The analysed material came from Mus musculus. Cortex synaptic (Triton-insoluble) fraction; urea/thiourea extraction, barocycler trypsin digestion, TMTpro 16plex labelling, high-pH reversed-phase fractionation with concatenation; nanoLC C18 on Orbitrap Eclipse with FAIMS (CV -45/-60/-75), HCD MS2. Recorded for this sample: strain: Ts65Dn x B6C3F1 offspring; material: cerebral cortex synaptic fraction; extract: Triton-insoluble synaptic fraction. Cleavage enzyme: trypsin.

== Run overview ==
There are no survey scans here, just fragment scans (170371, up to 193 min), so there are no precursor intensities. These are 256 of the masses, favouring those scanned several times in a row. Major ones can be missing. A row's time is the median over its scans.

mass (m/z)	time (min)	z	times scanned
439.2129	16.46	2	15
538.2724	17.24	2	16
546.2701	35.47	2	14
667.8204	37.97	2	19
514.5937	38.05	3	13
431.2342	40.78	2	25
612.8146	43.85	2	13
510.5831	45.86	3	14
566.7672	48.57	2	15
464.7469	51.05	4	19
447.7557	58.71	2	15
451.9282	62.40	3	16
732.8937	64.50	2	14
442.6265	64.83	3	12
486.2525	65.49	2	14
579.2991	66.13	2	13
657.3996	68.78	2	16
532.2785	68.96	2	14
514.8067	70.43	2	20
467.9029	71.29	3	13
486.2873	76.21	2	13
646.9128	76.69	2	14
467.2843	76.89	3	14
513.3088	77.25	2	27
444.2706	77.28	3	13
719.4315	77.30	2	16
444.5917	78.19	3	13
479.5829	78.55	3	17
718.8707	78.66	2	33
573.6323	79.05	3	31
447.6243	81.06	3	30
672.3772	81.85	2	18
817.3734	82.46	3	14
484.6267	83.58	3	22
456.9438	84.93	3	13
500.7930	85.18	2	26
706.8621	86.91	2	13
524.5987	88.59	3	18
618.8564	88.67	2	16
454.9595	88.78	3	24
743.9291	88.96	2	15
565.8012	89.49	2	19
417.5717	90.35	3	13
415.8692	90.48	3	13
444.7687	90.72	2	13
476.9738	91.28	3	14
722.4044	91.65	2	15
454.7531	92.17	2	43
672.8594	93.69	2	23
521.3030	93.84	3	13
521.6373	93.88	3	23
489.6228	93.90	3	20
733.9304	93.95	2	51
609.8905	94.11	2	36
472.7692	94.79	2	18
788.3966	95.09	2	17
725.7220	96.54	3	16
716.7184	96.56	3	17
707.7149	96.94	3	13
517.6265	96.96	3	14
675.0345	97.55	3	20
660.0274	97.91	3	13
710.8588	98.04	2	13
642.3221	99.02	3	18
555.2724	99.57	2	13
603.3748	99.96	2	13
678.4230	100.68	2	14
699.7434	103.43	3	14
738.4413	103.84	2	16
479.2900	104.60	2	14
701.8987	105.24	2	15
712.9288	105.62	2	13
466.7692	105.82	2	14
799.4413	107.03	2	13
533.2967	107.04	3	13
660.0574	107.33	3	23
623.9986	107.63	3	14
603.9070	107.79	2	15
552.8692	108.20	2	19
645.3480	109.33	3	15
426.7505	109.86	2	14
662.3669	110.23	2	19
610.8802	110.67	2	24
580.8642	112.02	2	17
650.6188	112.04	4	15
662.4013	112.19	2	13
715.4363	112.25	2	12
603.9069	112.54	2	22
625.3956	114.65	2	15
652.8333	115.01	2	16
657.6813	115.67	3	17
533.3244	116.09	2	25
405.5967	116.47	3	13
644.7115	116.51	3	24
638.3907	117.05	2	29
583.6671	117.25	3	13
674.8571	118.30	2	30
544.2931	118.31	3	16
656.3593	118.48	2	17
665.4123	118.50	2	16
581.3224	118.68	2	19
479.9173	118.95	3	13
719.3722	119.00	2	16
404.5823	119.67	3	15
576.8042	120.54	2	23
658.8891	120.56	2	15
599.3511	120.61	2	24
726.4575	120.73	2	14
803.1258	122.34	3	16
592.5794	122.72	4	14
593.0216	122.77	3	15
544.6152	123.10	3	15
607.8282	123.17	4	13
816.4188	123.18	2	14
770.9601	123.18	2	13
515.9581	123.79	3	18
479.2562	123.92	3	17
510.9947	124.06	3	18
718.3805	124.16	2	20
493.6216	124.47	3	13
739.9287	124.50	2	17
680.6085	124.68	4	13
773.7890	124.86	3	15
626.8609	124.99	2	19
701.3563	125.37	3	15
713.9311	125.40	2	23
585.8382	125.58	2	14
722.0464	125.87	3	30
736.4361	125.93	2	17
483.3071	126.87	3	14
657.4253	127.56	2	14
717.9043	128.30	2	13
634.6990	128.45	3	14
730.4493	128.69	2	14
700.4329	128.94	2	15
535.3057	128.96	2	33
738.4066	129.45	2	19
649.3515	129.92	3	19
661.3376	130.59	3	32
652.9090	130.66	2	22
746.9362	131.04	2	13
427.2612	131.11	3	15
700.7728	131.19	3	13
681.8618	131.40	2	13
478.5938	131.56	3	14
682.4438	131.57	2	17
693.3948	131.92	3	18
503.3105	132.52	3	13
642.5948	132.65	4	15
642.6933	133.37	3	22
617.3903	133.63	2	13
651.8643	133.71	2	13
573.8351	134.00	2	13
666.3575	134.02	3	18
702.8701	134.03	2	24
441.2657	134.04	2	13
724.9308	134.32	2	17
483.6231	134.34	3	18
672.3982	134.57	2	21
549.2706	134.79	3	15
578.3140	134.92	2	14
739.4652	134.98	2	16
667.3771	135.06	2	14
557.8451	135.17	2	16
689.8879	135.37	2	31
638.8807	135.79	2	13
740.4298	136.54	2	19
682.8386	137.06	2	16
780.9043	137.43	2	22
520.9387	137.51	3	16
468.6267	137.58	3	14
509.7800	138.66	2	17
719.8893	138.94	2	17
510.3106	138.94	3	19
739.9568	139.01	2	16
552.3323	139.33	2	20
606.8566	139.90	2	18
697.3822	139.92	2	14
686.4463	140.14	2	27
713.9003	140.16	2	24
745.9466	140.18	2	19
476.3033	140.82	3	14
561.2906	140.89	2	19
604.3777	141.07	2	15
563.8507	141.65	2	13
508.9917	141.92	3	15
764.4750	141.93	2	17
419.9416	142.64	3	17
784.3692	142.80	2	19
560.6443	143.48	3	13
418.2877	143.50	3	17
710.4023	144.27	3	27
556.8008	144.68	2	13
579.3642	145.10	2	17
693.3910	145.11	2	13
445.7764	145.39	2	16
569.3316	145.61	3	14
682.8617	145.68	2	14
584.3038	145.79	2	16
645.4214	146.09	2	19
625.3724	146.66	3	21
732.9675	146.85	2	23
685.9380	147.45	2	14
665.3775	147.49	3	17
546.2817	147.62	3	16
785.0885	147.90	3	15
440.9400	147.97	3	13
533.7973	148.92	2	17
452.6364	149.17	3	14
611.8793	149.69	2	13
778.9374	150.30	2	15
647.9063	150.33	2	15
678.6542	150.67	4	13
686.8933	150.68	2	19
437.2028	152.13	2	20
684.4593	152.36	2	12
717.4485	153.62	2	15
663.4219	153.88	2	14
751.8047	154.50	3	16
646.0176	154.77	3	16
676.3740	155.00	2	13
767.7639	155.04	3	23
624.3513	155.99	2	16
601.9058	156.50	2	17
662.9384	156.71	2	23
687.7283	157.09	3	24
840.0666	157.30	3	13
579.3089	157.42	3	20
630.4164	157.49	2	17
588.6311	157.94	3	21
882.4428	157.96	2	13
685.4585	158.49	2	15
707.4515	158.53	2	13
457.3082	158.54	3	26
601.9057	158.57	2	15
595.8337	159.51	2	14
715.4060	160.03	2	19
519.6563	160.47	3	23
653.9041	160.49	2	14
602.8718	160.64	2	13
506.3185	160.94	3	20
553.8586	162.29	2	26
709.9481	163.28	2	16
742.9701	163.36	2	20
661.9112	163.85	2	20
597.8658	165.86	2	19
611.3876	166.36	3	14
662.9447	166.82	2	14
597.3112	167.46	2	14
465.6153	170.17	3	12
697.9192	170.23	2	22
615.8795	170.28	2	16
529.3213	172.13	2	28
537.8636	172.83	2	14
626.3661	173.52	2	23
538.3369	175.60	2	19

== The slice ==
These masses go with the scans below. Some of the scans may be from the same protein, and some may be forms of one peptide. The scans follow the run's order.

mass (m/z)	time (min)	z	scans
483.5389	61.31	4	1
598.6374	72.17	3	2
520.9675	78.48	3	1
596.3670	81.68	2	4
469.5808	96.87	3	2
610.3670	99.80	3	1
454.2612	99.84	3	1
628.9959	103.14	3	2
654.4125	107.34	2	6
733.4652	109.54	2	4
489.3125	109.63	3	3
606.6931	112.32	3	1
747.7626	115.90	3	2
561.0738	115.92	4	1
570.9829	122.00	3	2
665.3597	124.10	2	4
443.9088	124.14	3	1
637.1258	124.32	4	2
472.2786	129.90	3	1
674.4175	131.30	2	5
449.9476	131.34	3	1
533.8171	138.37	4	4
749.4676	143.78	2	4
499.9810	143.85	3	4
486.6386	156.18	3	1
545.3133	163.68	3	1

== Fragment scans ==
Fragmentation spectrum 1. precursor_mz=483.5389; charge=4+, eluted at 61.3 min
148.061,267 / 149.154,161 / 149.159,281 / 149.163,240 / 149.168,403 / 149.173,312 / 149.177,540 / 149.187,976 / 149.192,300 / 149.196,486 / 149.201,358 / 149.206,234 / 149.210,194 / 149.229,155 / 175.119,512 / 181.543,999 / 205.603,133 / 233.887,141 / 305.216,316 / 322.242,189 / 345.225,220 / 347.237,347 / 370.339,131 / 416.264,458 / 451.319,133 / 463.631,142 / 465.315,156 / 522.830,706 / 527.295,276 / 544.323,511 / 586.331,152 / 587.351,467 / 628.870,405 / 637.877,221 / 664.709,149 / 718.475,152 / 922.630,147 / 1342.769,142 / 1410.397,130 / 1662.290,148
Explained peaks:
b6++: 522.830
y1: 175.119
y5: 544.323
b7++: 587.351
y4: 416.264
b8-H2O++: 628.870
whole tag: 305.216
y5-NH3: 527.295
b8++: 637.877
y3: 345.225
b5++: 465.315
Interpretation: LRQVK[TMTpro]DETLQAAVR
Confidence: 0.99

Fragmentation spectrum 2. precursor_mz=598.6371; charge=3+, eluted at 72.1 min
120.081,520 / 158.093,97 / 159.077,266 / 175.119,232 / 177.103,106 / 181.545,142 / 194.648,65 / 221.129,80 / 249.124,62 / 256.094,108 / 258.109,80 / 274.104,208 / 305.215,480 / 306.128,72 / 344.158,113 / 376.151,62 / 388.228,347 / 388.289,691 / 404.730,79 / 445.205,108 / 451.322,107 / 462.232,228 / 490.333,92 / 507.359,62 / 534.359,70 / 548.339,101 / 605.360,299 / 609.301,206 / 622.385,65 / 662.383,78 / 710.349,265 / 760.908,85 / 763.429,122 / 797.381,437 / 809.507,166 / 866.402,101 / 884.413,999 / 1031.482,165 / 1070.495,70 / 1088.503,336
Explained peaks:
y8: 884.413
immonium F: 120.081
whole tag: 305.215
y7: 797.381
y10: 1088.503
internal GDK[TMTpro]: 605.360
b2: 159.077
y6: 710.349
y1: 175.119
y4: 462.232
b3: 274.104
y5: 609.301
y9: 1031.482
b5: 763.429
y3-NH3: 344.158
y4-NH3: 445.205
b3-H2O: 256.094
y8-H2O: 866.402
internal DK[TMTpro]: 548.339
y1-NH3: 158.093
internal K[TMTpro]G: 490.333
y11++: 760.908
internal TF-CO: 221.129
internal GDK[TMTpro]G: 662.383
y10-H2O: 1070.495
internal TF: 249.124
Interpretation: TGDK[TMTpro]GFSSTFTGER
Confidence: 0.99

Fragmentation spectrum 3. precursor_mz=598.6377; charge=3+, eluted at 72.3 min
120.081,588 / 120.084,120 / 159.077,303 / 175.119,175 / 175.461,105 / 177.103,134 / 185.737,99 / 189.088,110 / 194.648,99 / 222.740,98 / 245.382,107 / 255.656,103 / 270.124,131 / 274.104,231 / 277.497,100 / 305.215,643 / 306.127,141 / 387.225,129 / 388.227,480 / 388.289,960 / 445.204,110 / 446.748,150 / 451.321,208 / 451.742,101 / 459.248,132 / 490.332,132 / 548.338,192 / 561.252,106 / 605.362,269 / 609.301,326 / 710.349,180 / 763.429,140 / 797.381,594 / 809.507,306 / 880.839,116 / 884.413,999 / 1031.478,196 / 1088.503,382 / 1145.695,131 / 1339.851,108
Same precursor as scan 2 and at about the same time. Recurring here: scan 2's b5, y1, y5, y6, y7, y8, y9 and y10.
Explained peaks:
y8: 884.413
whole tag: 305.215
y7: 797.381
immonium F: 120.081
y10: 1088.503
y5: 609.301
b2: 159.077
internal GDK[TMTpro]: 605.362
b3: 274.104
y9: 1031.478
internal DK[TMTpro]: 548.338
y6: 710.349
y1: 175.119
b6-H2O++: 446.748
b5: 763.429
internal K[TMTpro]G: 490.332
internal ST: 189.088
y4-NH3: 445.204
Interpretation: TGDK[TMTpro]GFSSTFTGER
Confidence: 0.99

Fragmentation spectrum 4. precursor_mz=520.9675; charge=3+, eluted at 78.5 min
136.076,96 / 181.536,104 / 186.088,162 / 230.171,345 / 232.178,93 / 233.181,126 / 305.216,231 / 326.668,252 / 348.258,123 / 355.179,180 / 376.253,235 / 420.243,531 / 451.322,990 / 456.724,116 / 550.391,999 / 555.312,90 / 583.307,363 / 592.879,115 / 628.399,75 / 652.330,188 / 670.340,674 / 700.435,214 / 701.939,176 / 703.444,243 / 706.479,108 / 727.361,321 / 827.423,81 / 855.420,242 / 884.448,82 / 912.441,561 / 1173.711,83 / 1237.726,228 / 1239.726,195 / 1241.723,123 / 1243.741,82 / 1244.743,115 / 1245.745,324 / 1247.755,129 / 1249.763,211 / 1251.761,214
Explained peaks:
y2: 550.391
y1: 451.322
b3: 670.340
b6: 912.441
b1: 420.243
b2: 583.307
b4: 727.361
b5: 855.420
whole tag: 305.216
b3-H2O: 652.330
internal GQ: 186.088
y4: 706.479
immonium Y: 136.076
a2: 555.312
a6: 884.448
a5: 827.423
Interpretation: [TMTpro]-DYSGQGVVK[TMTpro]
Confidence: 0.99

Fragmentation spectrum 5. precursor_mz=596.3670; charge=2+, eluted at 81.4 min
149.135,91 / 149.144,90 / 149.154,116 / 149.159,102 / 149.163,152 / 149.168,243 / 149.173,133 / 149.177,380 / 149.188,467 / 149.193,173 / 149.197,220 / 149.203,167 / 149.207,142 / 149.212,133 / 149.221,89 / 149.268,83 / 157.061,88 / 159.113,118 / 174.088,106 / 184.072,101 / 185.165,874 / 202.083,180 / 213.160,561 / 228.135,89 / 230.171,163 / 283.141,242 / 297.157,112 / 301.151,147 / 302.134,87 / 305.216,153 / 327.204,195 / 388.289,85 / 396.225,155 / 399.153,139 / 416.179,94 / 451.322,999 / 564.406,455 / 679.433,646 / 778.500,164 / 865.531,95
Explained peaks:
y1: 451.322
a2: 185.165
y3: 679.433
b2: 213.160
y2: 564.406
internal NSV-H2O: 283.141
b3: 327.204
internal NS: 202.083
y4: 778.500
b4-H2O: 396.225
whole tag: 305.216
internal NSV: 301.151
internal NS-CO: 174.088
internal NS-H2O: 184.072
y5: 865.531
internal NSVD: 416.179
internal IN: 228.135
internal SVD: 302.134
Interpretation: VINSVDIK[TMTpro]
Confidence: 0.99

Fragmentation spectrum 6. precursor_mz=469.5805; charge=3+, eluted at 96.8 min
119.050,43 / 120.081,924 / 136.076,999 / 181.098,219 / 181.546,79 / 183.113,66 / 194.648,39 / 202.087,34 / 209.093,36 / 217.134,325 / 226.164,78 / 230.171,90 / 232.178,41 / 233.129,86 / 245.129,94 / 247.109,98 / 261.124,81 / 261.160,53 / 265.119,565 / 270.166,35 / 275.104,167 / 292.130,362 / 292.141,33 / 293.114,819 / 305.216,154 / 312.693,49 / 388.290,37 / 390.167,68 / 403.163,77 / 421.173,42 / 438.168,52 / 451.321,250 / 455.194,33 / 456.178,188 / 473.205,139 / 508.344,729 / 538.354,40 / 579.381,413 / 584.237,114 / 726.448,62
Explained peaks:
immonium Y: 136.076
immonium F: 120.081
b2: 293.114
y2: 508.344
a2: 265.119
y3: 579.381
internal YQ: 292.130
internal PF-CO: 217.134
y1: 451.321
b3: 456.178
b2-H2O: 275.104
whole tag: 305.216
b4: 584.237
internal PF: 245.129
y1++: 226.164
internal EYQ-H2O: 403.163
y4: 726.448
b3-H2O: 438.168
internal EYQ: 421.173
Interpretation: YEYQPFAGK[TMTpro]
Confidence: 0.99

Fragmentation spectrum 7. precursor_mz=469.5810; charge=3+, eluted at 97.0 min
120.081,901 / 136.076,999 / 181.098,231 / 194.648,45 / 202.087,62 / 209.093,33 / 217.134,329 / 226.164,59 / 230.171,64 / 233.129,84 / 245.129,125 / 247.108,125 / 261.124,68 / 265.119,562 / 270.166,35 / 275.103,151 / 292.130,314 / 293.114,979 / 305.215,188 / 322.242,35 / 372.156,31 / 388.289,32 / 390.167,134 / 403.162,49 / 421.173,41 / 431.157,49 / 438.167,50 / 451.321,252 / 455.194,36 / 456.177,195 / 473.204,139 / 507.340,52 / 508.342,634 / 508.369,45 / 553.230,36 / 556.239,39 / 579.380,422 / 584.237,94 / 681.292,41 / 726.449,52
Same precursor as scan 6 and at about the same time. Shared peaks include that scan's b2, b3, b4, y1, y1++, y2, y3 and y4.
Explained peaks:
immonium Y: 136.076
b2: 293.114
immonium F: 120.081
y2: 508.342
a2: 265.119
y3: 579.380
internal PF-CO: 217.134
internal YQ: 292.130
y1: 451.321
b3: 456.177
whole tag: 305.215
b2-H2O: 275.103
internal PF: 245.129
b4: 584.237
y1++: 226.164
y4: 726.449
b3-H2O: 438.167
internal EYQ-H2O: 403.162
b5: 681.292
internal EYQ: 421.173
a4: 556.239
Interpretation: YEYQPFAGK[TMTpro]
Confidence: 0.99

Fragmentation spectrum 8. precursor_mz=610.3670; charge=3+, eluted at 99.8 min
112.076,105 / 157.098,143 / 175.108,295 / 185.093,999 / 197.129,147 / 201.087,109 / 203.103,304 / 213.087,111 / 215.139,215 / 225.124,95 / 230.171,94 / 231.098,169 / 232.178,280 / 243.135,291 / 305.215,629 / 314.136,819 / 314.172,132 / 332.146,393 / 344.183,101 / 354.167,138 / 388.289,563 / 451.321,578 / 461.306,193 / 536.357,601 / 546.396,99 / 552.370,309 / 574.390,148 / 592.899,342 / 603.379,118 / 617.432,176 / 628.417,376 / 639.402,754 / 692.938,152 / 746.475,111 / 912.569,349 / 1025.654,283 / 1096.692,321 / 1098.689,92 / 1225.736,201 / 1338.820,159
Explained peaks:
b2-H2O: 185.093
b3-H2O: 314.136
y3: 639.402
whole tag: 305.215
y4++: 536.357
y1: 451.321
b3: 332.146
y6++: 628.417
y5++: 592.899
y2: 552.370
b2: 203.103
a2: 175.108
internal EL: 243.135
internal EL-CO: 215.139
internal ALK[TMTpro]: 617.432
internal TE: 231.098
y7++: 692.938
internal LEA: 314.172
internal EALK[TMTpro]: 746.475
internal TE-H2O: 213.087
internal EA: 201.087
internal TEL: 344.183
internal LK[TMTpro]: 546.396
internal EL-H2O: 225.124
Interpretation: TTELEALK[TMTpro]STK[TMTpro]
Confidence: 0.99

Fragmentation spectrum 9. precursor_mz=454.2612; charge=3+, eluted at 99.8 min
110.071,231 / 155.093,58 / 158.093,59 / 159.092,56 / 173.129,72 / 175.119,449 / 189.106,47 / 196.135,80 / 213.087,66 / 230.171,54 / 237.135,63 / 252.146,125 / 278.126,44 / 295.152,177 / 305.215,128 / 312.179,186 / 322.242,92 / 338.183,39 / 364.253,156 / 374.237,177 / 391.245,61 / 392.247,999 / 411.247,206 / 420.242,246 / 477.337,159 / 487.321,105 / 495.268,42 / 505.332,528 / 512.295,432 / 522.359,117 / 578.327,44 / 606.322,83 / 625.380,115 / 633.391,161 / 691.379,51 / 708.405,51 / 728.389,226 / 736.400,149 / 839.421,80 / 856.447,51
Explained peaks:
b1: 392.247
b2: 505.332
y1: 175.119
y4: 512.295
immonium H: 110.071
y6: 728.389
y3: 411.247
y2: 312.179
y2-NH3: 295.152
b3: 633.391
a2: 477.337
a1: 364.253
b4: 736.400
whole tag: 305.215
y5: 625.380
b2-H2O: 487.321
y7-NH3: 839.421
internal VH: 237.135
y1-NH3: 158.093
a4: 708.405
y7: 856.447
y4-NH3: 495.268
internal TVH: 338.183
Interpretation: [TMTpro]-SIQCLTVHR
Confidence: 0.99

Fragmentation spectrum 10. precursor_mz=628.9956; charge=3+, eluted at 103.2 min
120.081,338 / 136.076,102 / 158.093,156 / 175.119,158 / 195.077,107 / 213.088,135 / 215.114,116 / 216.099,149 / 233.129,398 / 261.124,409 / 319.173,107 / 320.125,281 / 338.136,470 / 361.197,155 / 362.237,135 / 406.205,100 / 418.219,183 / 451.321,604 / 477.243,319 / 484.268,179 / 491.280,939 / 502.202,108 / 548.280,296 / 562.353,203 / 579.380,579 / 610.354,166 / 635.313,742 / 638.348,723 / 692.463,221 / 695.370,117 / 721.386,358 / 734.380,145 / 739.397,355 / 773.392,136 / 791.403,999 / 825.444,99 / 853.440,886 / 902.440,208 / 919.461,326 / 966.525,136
Explained peaks:
y9: 791.403
b2: 491.280
b5: 853.440
y7: 635.313
b3: 638.348
b4-H2O: 721.386
b4: 739.397
immonium F: 120.081
y10: 919.461
y5: 477.243
y6: 548.280
y10-NH3: 902.440
a3: 610.354
y1: 175.119
y1-NH3: 158.093
internal TN: 216.099
y8: 734.380
y9-H2O: 773.392
b6: 966.525
b1: 362.237
y2-NH3: 215.114
y3: 319.173
y4: 406.205
a5: 825.444
Interpretation: [TMTpro]-GEFTNLQGVSAASSGR
Confidence: 0.99

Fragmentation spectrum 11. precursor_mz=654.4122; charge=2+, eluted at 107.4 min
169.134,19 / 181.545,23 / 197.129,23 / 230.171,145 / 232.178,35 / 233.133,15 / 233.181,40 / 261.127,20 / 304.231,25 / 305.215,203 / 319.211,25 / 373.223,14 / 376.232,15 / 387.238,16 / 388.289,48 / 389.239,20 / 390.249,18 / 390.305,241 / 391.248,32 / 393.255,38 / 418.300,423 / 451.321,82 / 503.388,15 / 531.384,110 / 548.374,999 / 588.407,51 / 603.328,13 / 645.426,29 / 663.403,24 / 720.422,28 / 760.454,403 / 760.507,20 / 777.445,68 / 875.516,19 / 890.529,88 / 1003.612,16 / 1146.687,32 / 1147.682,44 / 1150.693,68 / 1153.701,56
Explained peaks:
y2: 548.374
b1: 418.300
b5: 760.454
a1: 390.305
whole tag: 305.215
b2: 531.384
y6: 890.529
y1: 451.321
y5: 777.445
b3: 588.407
b4: 645.426
y4: 720.422
y3: 663.403
a2: 503.388
Interpretation: [TMTpro]-ILGGDPK[TMTpro]
Confidence: 0.99

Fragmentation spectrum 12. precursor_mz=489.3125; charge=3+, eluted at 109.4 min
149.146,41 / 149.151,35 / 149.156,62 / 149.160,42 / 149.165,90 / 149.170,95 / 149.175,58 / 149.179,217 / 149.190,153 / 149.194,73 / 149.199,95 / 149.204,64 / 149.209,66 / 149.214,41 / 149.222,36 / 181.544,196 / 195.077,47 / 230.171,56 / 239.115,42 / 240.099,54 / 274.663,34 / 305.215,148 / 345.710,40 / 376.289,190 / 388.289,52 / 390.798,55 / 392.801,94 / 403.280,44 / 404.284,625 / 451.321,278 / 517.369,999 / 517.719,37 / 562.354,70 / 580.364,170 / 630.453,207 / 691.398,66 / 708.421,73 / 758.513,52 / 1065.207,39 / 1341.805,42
Explained peaks:
b2: 517.369
b1: 404.284
y1: 451.321
b3: 630.453
a1: 376.289
y2: 580.364
whole tag: 305.215
y3: 708.421
y2-H2O: 562.354
y3-NH3: 691.398
b4: 758.513
y3-H2O++: 345.710
Interpretation: [TMTpro]-VLLQQEK[TMTpro]
Confidence: 0.99

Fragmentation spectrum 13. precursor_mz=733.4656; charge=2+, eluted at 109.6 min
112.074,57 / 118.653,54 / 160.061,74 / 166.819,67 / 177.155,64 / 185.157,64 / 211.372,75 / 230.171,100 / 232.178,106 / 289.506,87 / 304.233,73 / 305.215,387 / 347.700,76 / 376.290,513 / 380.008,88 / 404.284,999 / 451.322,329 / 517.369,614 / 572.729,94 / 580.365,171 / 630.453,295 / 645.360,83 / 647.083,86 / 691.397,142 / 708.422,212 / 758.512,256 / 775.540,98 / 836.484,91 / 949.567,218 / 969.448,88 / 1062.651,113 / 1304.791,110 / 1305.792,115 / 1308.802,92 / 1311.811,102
Same neutral mass as scan 12, in a different charge state and at about the same time. Recurring here: scan 12's b1, b2, b3, b4, y1, y2 and y3.
Explained peaks:
b1: 404.284
b2: 517.369
a1: 376.290
whole tag: 305.215
y1: 451.322
b3: 630.453
b4: 758.512
y5: 949.567
y3: 708.422
y2: 580.365
y3-NH3: 691.397
y6: 1062.651
y4: 836.484
Interpretation: [TMTpro]-VLLQQEK[TMTpro]
Confidence: 0.99

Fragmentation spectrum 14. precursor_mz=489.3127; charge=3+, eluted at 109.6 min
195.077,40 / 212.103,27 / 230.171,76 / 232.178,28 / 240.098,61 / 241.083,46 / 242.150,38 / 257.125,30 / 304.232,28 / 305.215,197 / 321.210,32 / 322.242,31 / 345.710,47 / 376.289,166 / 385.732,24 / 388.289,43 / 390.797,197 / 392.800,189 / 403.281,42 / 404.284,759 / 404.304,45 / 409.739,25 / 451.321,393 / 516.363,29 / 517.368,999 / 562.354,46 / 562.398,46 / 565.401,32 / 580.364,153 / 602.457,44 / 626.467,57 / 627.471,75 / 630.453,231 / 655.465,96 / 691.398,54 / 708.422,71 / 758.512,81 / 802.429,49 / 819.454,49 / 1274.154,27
Same neutral mass as scan 13, in a different charge state and at about the same time. Recurring here: that scan's b1, b2, b3, b4, y1, y2 and y3.
Explained peaks:
b2: 517.368
b1: 404.284
y1: 451.321
b3: 630.453
whole tag: 305.215
a1: 376.289
y2: 580.364
b4: 758.512
y3: 708.422
y3-NH3: 691.398
y4-NH3: 819.454
y3-H2O++: 345.710
y2-H2O: 562.354
a3: 602.457
internal LQ: 242.150
internal QQ: 257.125
y4-H2O++: 409.739
Interpretation: [TMTpro]-VLLQQEK[TMTpro]
Confidence: 0.99

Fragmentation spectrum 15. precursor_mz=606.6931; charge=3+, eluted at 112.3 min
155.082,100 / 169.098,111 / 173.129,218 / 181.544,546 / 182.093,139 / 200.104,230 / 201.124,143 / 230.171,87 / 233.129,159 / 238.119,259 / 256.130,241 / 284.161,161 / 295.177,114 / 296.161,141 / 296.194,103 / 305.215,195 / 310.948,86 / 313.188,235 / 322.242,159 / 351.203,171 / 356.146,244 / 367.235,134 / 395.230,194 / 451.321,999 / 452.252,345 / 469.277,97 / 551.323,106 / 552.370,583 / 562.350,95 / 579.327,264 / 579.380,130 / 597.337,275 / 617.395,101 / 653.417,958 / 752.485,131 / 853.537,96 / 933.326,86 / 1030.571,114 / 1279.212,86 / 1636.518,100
Explained peaks:
y1: 451.321
y3: 653.417
y2: 552.370
b5-NH3: 452.252
b6: 597.337
b6-H2O: 579.327
internal PAS-H2O: 238.119
internal PAS: 256.130
b3: 313.188
b2: 200.104
internal SL-CO: 173.129
whole tag: 305.215
b4-NH3: 395.230
internal SL: 201.124
b3-NH3: 296.161
b2-H2O: 182.093
y4: 752.485
b3-H2O: 295.177
internal PA: 169.098
b5: 469.277
y5: 853.537
Interpretation: QALVGQPASLTVTTK[TMTpro]
Confidence: 0.99

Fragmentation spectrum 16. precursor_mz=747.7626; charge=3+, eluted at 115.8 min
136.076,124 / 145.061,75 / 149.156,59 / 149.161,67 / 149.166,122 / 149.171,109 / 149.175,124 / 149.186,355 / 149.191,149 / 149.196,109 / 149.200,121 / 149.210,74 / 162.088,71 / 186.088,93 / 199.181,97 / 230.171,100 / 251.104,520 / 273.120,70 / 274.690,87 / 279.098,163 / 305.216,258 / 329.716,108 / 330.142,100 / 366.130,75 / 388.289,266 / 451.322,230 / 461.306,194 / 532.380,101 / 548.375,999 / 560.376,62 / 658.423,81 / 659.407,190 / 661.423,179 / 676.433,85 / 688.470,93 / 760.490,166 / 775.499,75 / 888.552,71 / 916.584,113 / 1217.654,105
Explained peaks:
y2: 548.375
a2: 251.104
whole tag: 305.216
y1: 451.322
y3-NH3: 659.407
internal K[TMTpro]LD: 661.423
internal VK[TMTpro]LD: 760.490
b2: 279.098
immonium Y: 136.076
internal VK[TMTpro]: 532.380
internal SGQG: 330.142
internal GQ: 186.088
internal GVVK[TMTpro]: 688.470
y2++: 274.690
y3: 676.433
y3-H2O: 658.423
b3: 366.130
internal SG: 145.061
y4: 775.499
internal SGQ: 273.120
Interpretation: DYSGQGVVK[TMTpro]LDVQPK[TMTpro]
Confidence: 0.90

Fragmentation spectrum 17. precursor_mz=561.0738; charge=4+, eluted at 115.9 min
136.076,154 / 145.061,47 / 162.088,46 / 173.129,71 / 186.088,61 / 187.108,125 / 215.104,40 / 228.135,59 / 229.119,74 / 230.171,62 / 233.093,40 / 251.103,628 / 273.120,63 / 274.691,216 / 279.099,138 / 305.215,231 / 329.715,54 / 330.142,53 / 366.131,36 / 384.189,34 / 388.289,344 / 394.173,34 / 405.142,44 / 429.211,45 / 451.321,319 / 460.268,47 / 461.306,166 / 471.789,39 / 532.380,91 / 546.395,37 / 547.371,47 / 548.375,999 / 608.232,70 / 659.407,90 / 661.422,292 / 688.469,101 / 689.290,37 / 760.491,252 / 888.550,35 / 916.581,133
Same neutral mass as scan 16, in a different charge state and at about the same time. Recurring here: that scan's b2, b3, y1, y2 and y2++.
Explained peaks:
y2: 548.375
a2: 251.103
y1: 451.321
internal K[TMTpro]LD: 661.422
internal VK[TMTpro]LD: 760.491
whole tag: 305.215
y2++: 274.691
immonium Y: 136.076
b2: 279.099
internal DV-CO: 187.108
internal GVVK[TMTpro]: 688.469
internal VK[TMTpro]: 532.380
y3-NH3: 659.407
internal LD: 229.119
b6: 608.232
internal SGQ: 273.120
internal GQ: 186.088
internal VQ: 228.135
internal SGQG: 330.142
internal SG: 145.061
b4-H2O: 405.142
internal DV: 215.104
b7-H2O: 689.290
internal K[TMTpro]L: 546.395
b3: 366.131
Interpretation: DYSGQGVVK[TMTpro]LDVQPK[TMTpro]
Confidence: 0.85

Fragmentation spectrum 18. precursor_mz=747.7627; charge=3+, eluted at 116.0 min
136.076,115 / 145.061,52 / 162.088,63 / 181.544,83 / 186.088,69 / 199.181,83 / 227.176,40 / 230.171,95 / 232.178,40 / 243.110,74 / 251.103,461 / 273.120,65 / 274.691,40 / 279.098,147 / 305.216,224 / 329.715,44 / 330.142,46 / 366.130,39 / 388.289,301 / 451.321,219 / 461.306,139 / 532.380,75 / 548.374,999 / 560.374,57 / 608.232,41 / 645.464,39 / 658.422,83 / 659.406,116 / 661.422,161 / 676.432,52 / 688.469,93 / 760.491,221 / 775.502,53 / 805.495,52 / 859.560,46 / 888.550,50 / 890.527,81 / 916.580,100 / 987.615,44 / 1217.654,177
Same neutral mass as scan 17, at another charge and at about the same time. Shared peaks include scan 17's b2, b3, b6, y1, y2 and y2++.
Explained peaks:
y2: 548.374
a2: 251.103
whole tag: 305.216
internal VK[TMTpro]LD: 760.491
y1: 451.321
internal K[TMTpro]LD: 661.422
b2: 279.098
y3-NH3: 659.406
immonium Y: 136.076
internal GVVK[TMTpro]: 688.469
y3-H2O: 658.422
y5: 890.527
internal VK[TMTpro]: 532.380
internal GQG: 243.110
internal GQ: 186.088
internal SGQ: 273.120
y4: 775.502
y3: 676.432
internal SG: 145.061
internal SGQG: 330.142
b6: 608.232
y2++: 274.691
b3: 366.130
internal VK[TMTpro]L: 645.464
Interpretation: DYSGQGVVK[TMTpro]LDVQPK[TMTpro]
Confidence: 0.99

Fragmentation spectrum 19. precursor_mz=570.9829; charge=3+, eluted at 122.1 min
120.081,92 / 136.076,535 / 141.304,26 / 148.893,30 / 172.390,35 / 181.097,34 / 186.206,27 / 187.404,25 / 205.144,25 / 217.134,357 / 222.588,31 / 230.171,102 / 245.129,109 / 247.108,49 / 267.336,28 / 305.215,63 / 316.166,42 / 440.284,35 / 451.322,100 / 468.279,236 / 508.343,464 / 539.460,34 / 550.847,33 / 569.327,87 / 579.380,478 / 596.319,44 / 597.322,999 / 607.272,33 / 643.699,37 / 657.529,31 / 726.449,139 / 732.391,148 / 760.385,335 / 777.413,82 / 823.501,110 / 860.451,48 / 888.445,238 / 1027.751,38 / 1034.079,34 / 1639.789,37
Against scan 7, this peptide measures about 304.21 Da heavier. Recurring here: scan 7's y1, y2, y3 and y4. Shifted by that mass: scan 7's b2 to 597.322, b3 to 760.385, b4 to 888.445.
Explained peaks:
b2: 597.322
immonium Y: 136.076
y3: 579.380
y2: 508.343
internal PF-CO: 217.134
b3: 760.385
b4: 888.445
b1: 468.279
a3: 732.391
y4: 726.449
y5: 823.501
internal PF: 245.129
y1: 451.322
immonium F: 120.081
a2: 569.327
whole tag: 305.215
a4: 860.451
internal PFA: 316.166
a1: 440.284
Interpretation: [TMTpro]-YEYQPFAGK[TMTpro]
Confidence: 0.99

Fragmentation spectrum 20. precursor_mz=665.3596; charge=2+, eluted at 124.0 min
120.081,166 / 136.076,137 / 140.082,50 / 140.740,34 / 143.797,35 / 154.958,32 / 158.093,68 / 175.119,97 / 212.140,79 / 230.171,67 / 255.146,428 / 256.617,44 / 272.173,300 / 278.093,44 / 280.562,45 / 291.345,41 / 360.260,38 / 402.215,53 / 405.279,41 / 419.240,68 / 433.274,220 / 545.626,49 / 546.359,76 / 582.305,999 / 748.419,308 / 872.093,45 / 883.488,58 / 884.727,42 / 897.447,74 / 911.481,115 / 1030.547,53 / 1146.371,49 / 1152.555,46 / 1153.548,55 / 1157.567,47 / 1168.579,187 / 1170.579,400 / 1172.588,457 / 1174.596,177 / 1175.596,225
Explained peaks:
y4: 582.305
y2-NH3: 255.146
b4: 748.419
y2: 272.173
b1: 433.274
immonium F: 120.081
immonium Y: 136.076
b5: 911.481
y1: 175.119
b2: 546.359
y7: 897.447
y3: 419.240
y1-NH3: 158.093
a5: 883.488
y3-NH3: 402.215
a1: 405.279
Interpretation: [TMTpro]-QISDYFPR
Confidence: 0.99

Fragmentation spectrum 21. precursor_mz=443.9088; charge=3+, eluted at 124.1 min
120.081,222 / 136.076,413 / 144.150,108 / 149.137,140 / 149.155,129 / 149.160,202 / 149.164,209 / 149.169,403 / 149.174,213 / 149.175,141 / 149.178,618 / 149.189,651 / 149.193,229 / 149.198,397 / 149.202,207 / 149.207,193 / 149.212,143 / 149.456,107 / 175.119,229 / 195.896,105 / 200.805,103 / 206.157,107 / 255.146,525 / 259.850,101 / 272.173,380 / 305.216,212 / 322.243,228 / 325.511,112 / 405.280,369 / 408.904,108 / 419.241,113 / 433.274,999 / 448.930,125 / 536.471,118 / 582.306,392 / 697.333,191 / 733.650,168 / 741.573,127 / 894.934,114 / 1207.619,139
Same neutral mass as scan 20, at another charge and at about the same time. Shared peaks include scan 20's b1, y1, y2, y3 and y4.
Explained peaks:
b1: 433.274
y2-NH3: 255.146
immonium Y: 136.076
y4: 582.306
y2: 272.173
a1: 405.280
y1: 175.119
immonium F: 120.081
whole tag: 305.216
y5: 697.333
y3: 419.241
Interpretation: [TMTpro]-QISDYFPR
Confidence: 0.99

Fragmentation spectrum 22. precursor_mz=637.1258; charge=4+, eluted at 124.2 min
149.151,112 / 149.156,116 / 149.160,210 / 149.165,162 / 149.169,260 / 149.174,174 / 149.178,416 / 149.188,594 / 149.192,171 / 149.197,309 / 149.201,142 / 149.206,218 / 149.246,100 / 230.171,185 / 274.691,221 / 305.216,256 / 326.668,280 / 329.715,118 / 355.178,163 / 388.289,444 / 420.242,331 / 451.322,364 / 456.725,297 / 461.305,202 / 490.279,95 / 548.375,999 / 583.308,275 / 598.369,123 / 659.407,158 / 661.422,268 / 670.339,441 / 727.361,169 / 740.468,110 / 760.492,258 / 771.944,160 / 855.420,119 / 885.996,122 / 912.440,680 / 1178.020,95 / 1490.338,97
Relative to scan 18, this peptide measures about 304.21 Da heavier. The peaks in common include scan 18's y1, y2 and y2++. Moved by the same mass: scan 18's b2 to 583.308, b3 to 670.339, b6 to 912.440.
Explained peaks:
y2: 548.375
b6: 912.440
b3: 670.339
y1: 451.322
b1: 420.242
b2: 583.308
internal K[TMTpro]LD: 661.422
internal VK[TMTpro]LD: 760.492
whole tag: 305.216
y2++: 274.691
b4: 727.361
b9++: 771.944
y3-NH3: 659.407
b11++: 885.996
b5: 855.420
Interpretation: [TMTpro]-DYSGQGVVK[TMTpro]LDVQPK[TMTpro]
Confidence: 0.99

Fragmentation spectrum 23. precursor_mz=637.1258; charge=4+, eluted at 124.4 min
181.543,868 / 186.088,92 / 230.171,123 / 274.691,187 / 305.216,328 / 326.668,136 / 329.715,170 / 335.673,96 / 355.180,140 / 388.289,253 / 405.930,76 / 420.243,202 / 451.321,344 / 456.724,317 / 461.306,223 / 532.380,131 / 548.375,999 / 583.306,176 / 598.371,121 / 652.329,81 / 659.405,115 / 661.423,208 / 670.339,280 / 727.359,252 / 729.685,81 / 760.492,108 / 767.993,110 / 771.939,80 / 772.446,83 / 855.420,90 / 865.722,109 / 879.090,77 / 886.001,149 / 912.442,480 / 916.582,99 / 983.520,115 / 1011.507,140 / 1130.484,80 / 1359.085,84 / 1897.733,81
The same precursor as scan 22 and at about the same time. Recurring here: that scan's b4, b5, b6, b9++, b11++, y1, y2 and y2++.
Explained peaks:
y2: 548.375
b6: 912.442
y1: 451.321
whole tag: 305.216
b3: 670.339
b4: 727.359
internal K[TMTpro]LD: 661.423
b1: 420.243
y2++: 274.691
b2: 583.306
b11++: 886.001
b7: 1011.507
internal VK[TMTpro]: 532.380
y3-NH3: 659.405
a7: 983.520
y8++: 767.993
internal VK[TMTpro]LD: 760.492
internal GQ: 186.088
b5: 855.420
b9++ M+1: 772.446
b3-H2O: 652.329
b9++: 771.939
Interpretation: [TMTpro]-DYSGQGVVK[TMTpro]LDVQPK[TMTpro]
Confidence: 0.99

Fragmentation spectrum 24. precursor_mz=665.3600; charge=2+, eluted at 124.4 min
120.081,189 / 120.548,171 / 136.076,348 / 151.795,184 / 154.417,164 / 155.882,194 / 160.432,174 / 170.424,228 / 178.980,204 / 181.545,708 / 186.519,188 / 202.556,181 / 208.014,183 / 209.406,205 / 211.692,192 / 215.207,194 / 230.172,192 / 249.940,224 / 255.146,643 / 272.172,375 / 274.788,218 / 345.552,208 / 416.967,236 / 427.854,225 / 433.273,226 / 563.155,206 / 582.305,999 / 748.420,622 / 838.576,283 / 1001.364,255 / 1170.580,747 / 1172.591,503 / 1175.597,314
The same precursor as scan 20 and at about the same time. The peaks in common include scan 20's b1, b4, y2 and y4.
Explained peaks:
y4: 582.305
y2-NH3: 255.146
b4: 748.420
y2: 272.172
immonium Y: 136.076
b1: 433.273
immonium F: 120.081
Interpretation: [TMTpro]-QISDYFPR
Confidence: 0.85

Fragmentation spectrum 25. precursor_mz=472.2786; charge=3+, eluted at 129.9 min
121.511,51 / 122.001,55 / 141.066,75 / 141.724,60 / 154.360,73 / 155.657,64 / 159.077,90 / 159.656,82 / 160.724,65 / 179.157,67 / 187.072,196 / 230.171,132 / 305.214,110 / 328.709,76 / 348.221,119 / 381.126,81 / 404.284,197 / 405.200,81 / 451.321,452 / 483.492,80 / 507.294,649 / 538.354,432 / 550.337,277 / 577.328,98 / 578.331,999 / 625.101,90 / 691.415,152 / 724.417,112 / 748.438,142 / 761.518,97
Explained peaks:
b3: 578.331
b2: 507.294
y1: 451.321
y2: 538.354
a3: 550.337
b1: 404.284
internal GE: 187.072
b4: 691.415
b5: 748.438
y4: 724.417
whole tag: 305.214
internal GE-CO: 159.077
Interpretation: [TMTpro]-VCALGESK[TMTpro]
Confidence: 0.99

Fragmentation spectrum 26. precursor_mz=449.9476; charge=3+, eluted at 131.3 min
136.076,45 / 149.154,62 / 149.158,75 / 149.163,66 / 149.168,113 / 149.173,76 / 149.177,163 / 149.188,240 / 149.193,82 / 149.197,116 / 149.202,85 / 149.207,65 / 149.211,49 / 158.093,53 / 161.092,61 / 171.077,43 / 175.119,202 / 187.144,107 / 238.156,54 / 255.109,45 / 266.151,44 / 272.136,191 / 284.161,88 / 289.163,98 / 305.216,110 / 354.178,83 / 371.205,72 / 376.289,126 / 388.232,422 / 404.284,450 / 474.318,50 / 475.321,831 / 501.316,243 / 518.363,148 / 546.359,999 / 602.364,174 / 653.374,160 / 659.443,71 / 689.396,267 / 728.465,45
Explained peaks:
b3: 546.359
b2: 475.321
b1: 404.284
y3: 388.232
y6: 689.396
y4: 501.316
y1: 175.119
y2-NH3: 272.136
y5: 602.364
a3: 518.363
a1: 376.289
whole tag: 305.216
y2: 289.163
y3-NH3: 371.205
b4: 659.443
y1-NH3: 158.093
b5-H2O: 728.465
Interpretation: [TMTpro]-VAAISTIVNR
Confidence: 0.99

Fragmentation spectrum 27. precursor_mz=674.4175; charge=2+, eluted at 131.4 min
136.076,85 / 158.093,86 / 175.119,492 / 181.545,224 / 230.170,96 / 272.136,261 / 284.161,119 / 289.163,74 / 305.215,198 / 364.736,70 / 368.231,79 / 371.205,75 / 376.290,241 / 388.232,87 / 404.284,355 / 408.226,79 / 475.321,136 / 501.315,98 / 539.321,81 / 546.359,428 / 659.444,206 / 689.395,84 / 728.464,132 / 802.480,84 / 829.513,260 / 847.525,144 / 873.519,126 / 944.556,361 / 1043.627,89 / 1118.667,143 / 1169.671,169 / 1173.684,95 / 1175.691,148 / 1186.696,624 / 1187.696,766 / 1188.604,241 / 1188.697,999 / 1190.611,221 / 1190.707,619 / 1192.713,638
Same neutral mass as scan 26, in a different charge state and at about the same time. Shared peaks include scan 26's b2, b3, b4, y1, y2, y3, y4 and y6.
Explained peaks:
y1: 175.119
b3: 546.359
y9: 944.556
b1: 404.284
y2-NH3: 272.136
b6-H2O: 829.513
a1: 376.290
b4: 659.444
whole tag: 305.215
b6: 847.525
b2: 475.321
b5-H2O: 728.464
y8: 873.519
y4: 501.315
y3: 388.232
y1-NH3: 158.093
y6: 689.395
y7: 802.480
y3-NH3: 371.205
y2: 289.163
Interpretation: [TMTpro]-VAAISTIVNR
Confidence: 0.99

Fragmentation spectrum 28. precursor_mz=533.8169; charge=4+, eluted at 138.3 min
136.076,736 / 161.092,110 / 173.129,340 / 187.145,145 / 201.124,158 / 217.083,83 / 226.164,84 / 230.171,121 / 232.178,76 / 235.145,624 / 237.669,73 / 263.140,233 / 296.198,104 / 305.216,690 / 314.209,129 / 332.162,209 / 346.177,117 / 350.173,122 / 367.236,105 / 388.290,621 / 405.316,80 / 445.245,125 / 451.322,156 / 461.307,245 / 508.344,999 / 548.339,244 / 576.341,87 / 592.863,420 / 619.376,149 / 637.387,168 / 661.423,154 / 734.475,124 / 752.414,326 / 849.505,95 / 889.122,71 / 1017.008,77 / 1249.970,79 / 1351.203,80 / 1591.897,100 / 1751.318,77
Explained peaks:
y2: 508.344
immonium Y: 136.076
whole tag: 305.216
a2: 235.145
y5++: 592.863
internal SI-CO: 173.129
y4: 752.414
internal K[TMTpro]D: 548.339
b2: 263.140
b3-H2O: 332.162
y3: 637.387
internal SI: 201.124
y1: 451.322
internal LK[TMTpro]D: 661.423
y3-H2O: 619.376
internal SIL: 314.209
b4-H2O: 445.245
internal STLK[TMTpro]: 734.475
b3: 350.173
internal SIL-H2O: 296.198
b5: 576.341
y1++: 226.164
Interpretation: VYSILASTLK[TMTpro]DEGK[TMTpro]
Confidence: 0.99

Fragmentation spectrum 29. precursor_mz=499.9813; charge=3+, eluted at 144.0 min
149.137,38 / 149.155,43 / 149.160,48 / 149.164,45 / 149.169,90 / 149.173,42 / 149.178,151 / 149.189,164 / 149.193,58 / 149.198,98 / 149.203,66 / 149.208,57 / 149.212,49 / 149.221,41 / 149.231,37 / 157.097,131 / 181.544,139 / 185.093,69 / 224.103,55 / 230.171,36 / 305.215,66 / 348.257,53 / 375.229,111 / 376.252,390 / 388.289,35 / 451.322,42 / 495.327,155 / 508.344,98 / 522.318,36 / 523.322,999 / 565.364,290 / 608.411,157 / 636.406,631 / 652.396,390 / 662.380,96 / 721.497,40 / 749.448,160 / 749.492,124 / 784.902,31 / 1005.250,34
Explained peaks:
b2: 523.322
b3: 636.406
b1: 376.252
y4: 652.396
y3: 565.364
y5: 749.448
a3: 608.411
a2: 495.327
internal PS-CO: 157.097
b4: 749.492
y5++: 375.229
y2: 508.344
internal PS: 185.093
whole tag: 305.215
a1: 348.257
y1: 451.322
a4: 721.497
Interpretation: [TMTpro]-AFILPSGGK[TMTpro]
Confidence: 0.99

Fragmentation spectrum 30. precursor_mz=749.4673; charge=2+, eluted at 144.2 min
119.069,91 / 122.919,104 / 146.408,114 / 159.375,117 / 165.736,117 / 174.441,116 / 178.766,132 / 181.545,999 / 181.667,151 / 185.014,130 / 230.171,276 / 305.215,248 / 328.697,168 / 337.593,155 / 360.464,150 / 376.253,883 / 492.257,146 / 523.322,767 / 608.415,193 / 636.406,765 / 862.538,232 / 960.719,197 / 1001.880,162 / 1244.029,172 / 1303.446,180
The same neutral mass as scan 29, in a different charge state and at about the same time. Shared peaks include scan 29's b1, b2 and b3.
Explained peaks:
b1: 376.253
b2: 523.322
b3: 636.406
whole tag: 305.215
y6: 862.538
a3: 608.415
Interpretation: [TMTpro]-AFILPSGGK[TMTpro]
Confidence: 0.90

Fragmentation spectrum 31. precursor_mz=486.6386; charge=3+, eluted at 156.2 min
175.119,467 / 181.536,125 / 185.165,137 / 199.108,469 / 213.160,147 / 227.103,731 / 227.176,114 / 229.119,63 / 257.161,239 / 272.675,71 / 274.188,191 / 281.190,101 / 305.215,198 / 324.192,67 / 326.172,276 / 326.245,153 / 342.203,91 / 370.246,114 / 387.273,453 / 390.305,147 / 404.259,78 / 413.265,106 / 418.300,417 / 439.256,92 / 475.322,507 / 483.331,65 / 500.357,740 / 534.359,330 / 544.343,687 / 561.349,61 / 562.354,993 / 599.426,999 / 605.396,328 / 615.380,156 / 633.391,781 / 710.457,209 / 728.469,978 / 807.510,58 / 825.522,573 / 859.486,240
Explained peaks:
y5: 599.426
b3: 562.354
y6: 728.469
b4: 633.391
y4: 500.357
internal PE: 227.103
b3-H2O: 544.343
y7: 825.522
b2: 475.322
internal PE-CO: 199.108
y1: 175.119
y3: 387.273
b1: 418.300
a3: 534.359
a4: 605.396
internal PEV: 326.172
b6: 859.486
y2-NH3: 257.161
y6-H2O: 710.457
whole tag: 305.215
y2: 274.188
b4-H2O: 615.380
internal VLL: 326.245
internal VL: 213.160
a1: 390.305
internal VL-CO: 185.165
y3-NH3: 370.246
internal LL: 227.176
y7++: 413.265
internal PEVL: 439.256
internal EVL: 342.203
y7-H2O++: 404.259
internal EVL-H2O: 324.192
y4-NH3: 483.331
internal EV: 229.119
y7-H2O: 807.510
Interpretation: [TMTpro]-LGSAPEVLLVR
Confidence: 0.99

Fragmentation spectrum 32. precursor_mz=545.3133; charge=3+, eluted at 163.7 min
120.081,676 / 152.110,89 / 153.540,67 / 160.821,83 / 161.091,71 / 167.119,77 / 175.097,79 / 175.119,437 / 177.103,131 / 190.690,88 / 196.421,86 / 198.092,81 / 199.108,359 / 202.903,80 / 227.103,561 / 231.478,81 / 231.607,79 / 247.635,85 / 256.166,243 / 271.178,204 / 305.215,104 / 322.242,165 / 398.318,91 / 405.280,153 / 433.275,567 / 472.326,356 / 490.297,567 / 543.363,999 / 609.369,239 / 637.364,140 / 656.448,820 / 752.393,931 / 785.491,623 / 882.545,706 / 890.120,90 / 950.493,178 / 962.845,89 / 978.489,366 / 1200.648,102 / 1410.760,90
Explained peaks:
y5: 543.363
b4: 752.393
y6: 656.448
y8: 882.545
immonium F: 120.081
y7: 785.491
b1: 433.275
b2: 490.297
internal PE: 227.103
y1: 175.119
b6: 978.489
internal PE-CO: 199.108
y4: 472.326
internal IAA: 256.166
a3: 609.369
y2-NH3: 271.178
a6: 950.493
a1: 405.280
b3: 637.364
whole tag: 305.215
Interpretation: [TMTpro]-QGFDPEIAALIR
Confidence: 0.99

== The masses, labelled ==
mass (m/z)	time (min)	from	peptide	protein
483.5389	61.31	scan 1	LRQVK[TMTpro]DETLQAAVR	Pnpla8
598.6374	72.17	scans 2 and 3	TGDK[TMTpro]GFSSTFTGER	Mmab
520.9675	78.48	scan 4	[TMTpro]-DYSGQGVVK[TMTpro]	Wdr1
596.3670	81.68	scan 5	VINSVDIK[TMTpro]	Wdr1
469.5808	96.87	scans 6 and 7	YEYQPFAGK[TMTpro]	Wdr1
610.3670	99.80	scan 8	TTELEALK[TMTpro]STK[TMTpro]	Nefh
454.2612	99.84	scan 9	[TMTpro]-SIQCLTVHR	Wdr1
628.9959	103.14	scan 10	[TMTpro]-GEFTNLQGVSAASSGR	Trim3
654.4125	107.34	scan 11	[TMTpro]-ILGGDPK[TMTpro]	Wdr1
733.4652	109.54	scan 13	[TMTpro]-VLLQQEK[TMTpro]	Pnpla8
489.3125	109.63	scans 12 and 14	[TMTpro]-VLLQQEK[TMTpro]	Pnpla8
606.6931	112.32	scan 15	QALVGQPASLTVTTK[TMTpro]	Trim3
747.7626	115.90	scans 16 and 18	DYSGQGVVK[TMTpro]LDVQPK[TMTpro]	Wdr1
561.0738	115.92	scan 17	DYSGQGVVK[TMTpro]LDVQPK[TMTpro]	Wdr1
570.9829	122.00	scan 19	[TMTpro]-YEYQPFAGK[TMTpro]	Wdr1
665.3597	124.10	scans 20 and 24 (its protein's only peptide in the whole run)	[TMTpro]-QISDYFPR	Doc2b (or a close relative) (rests on one peptide)
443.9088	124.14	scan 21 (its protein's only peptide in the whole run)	[TMTpro]-QISDYFPR	Doc2b (or a close relative) (rests on one peptide)
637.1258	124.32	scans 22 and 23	[TMTpro]-DYSGQGVVK[TMTpro]LDVQPK[TMTpro]	Wdr1
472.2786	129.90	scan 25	[TMTpro]-VCALGESK[TMTpro]	Wdr1
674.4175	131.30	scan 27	[TMTpro]-VAAISTIVNR	Pnpla8
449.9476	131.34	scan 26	[TMTpro]-VAAISTIVNR	Pnpla8
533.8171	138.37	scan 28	VYSILASTLK[TMTpro]DEGK[TMTpro]	Wdr1
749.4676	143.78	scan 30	[TMTpro]-AFILPSGGK[TMTpro]	Mmab
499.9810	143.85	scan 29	[TMTpro]-AFILPSGGK[TMTpro]	Mmab
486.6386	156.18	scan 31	[TMTpro]-LGSAPEVLLVR	Trim3
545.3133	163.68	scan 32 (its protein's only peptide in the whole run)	[TMTpro]-QGFDPEIAALIR	Tmem178b (rests on one peptide)

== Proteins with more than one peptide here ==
- Scans 1, 12, 13, 14, 26 and 27: 3 peptides of Calcium-independent phospholipase A2-gamma (Pnpla8, Q8K1N1). These scans cover residues 340-346, 406-419 and 556-565 of its 776 residues.
- Scans 2, 3, 29 and 30: 2 peptides of Corrinoid adenosyltransferase MMAB (Mmab, Q9D273). These scans cover residues 56-69 and 163-171 of its 237 residues.
- Scans 4, 5, 6, 7, 9, 11, 16, 17, 18, 19, 22, 23, 25 and 28: 8 peptides of WD repeat-containing protein 1 (Wdr1, O88342). These scans cover residues 22-28, 96-104, 148-155, 224-231, 322-330, 397-411 and 471-484 of its 606 residues.
- Scans 10, 15 and 31: 3 peptides of Tripartite motif-containing protein 3 (Trim3, Q9R1R2). These scans cover residues 261-271, 334-348 and 484-499 of its 744 residues.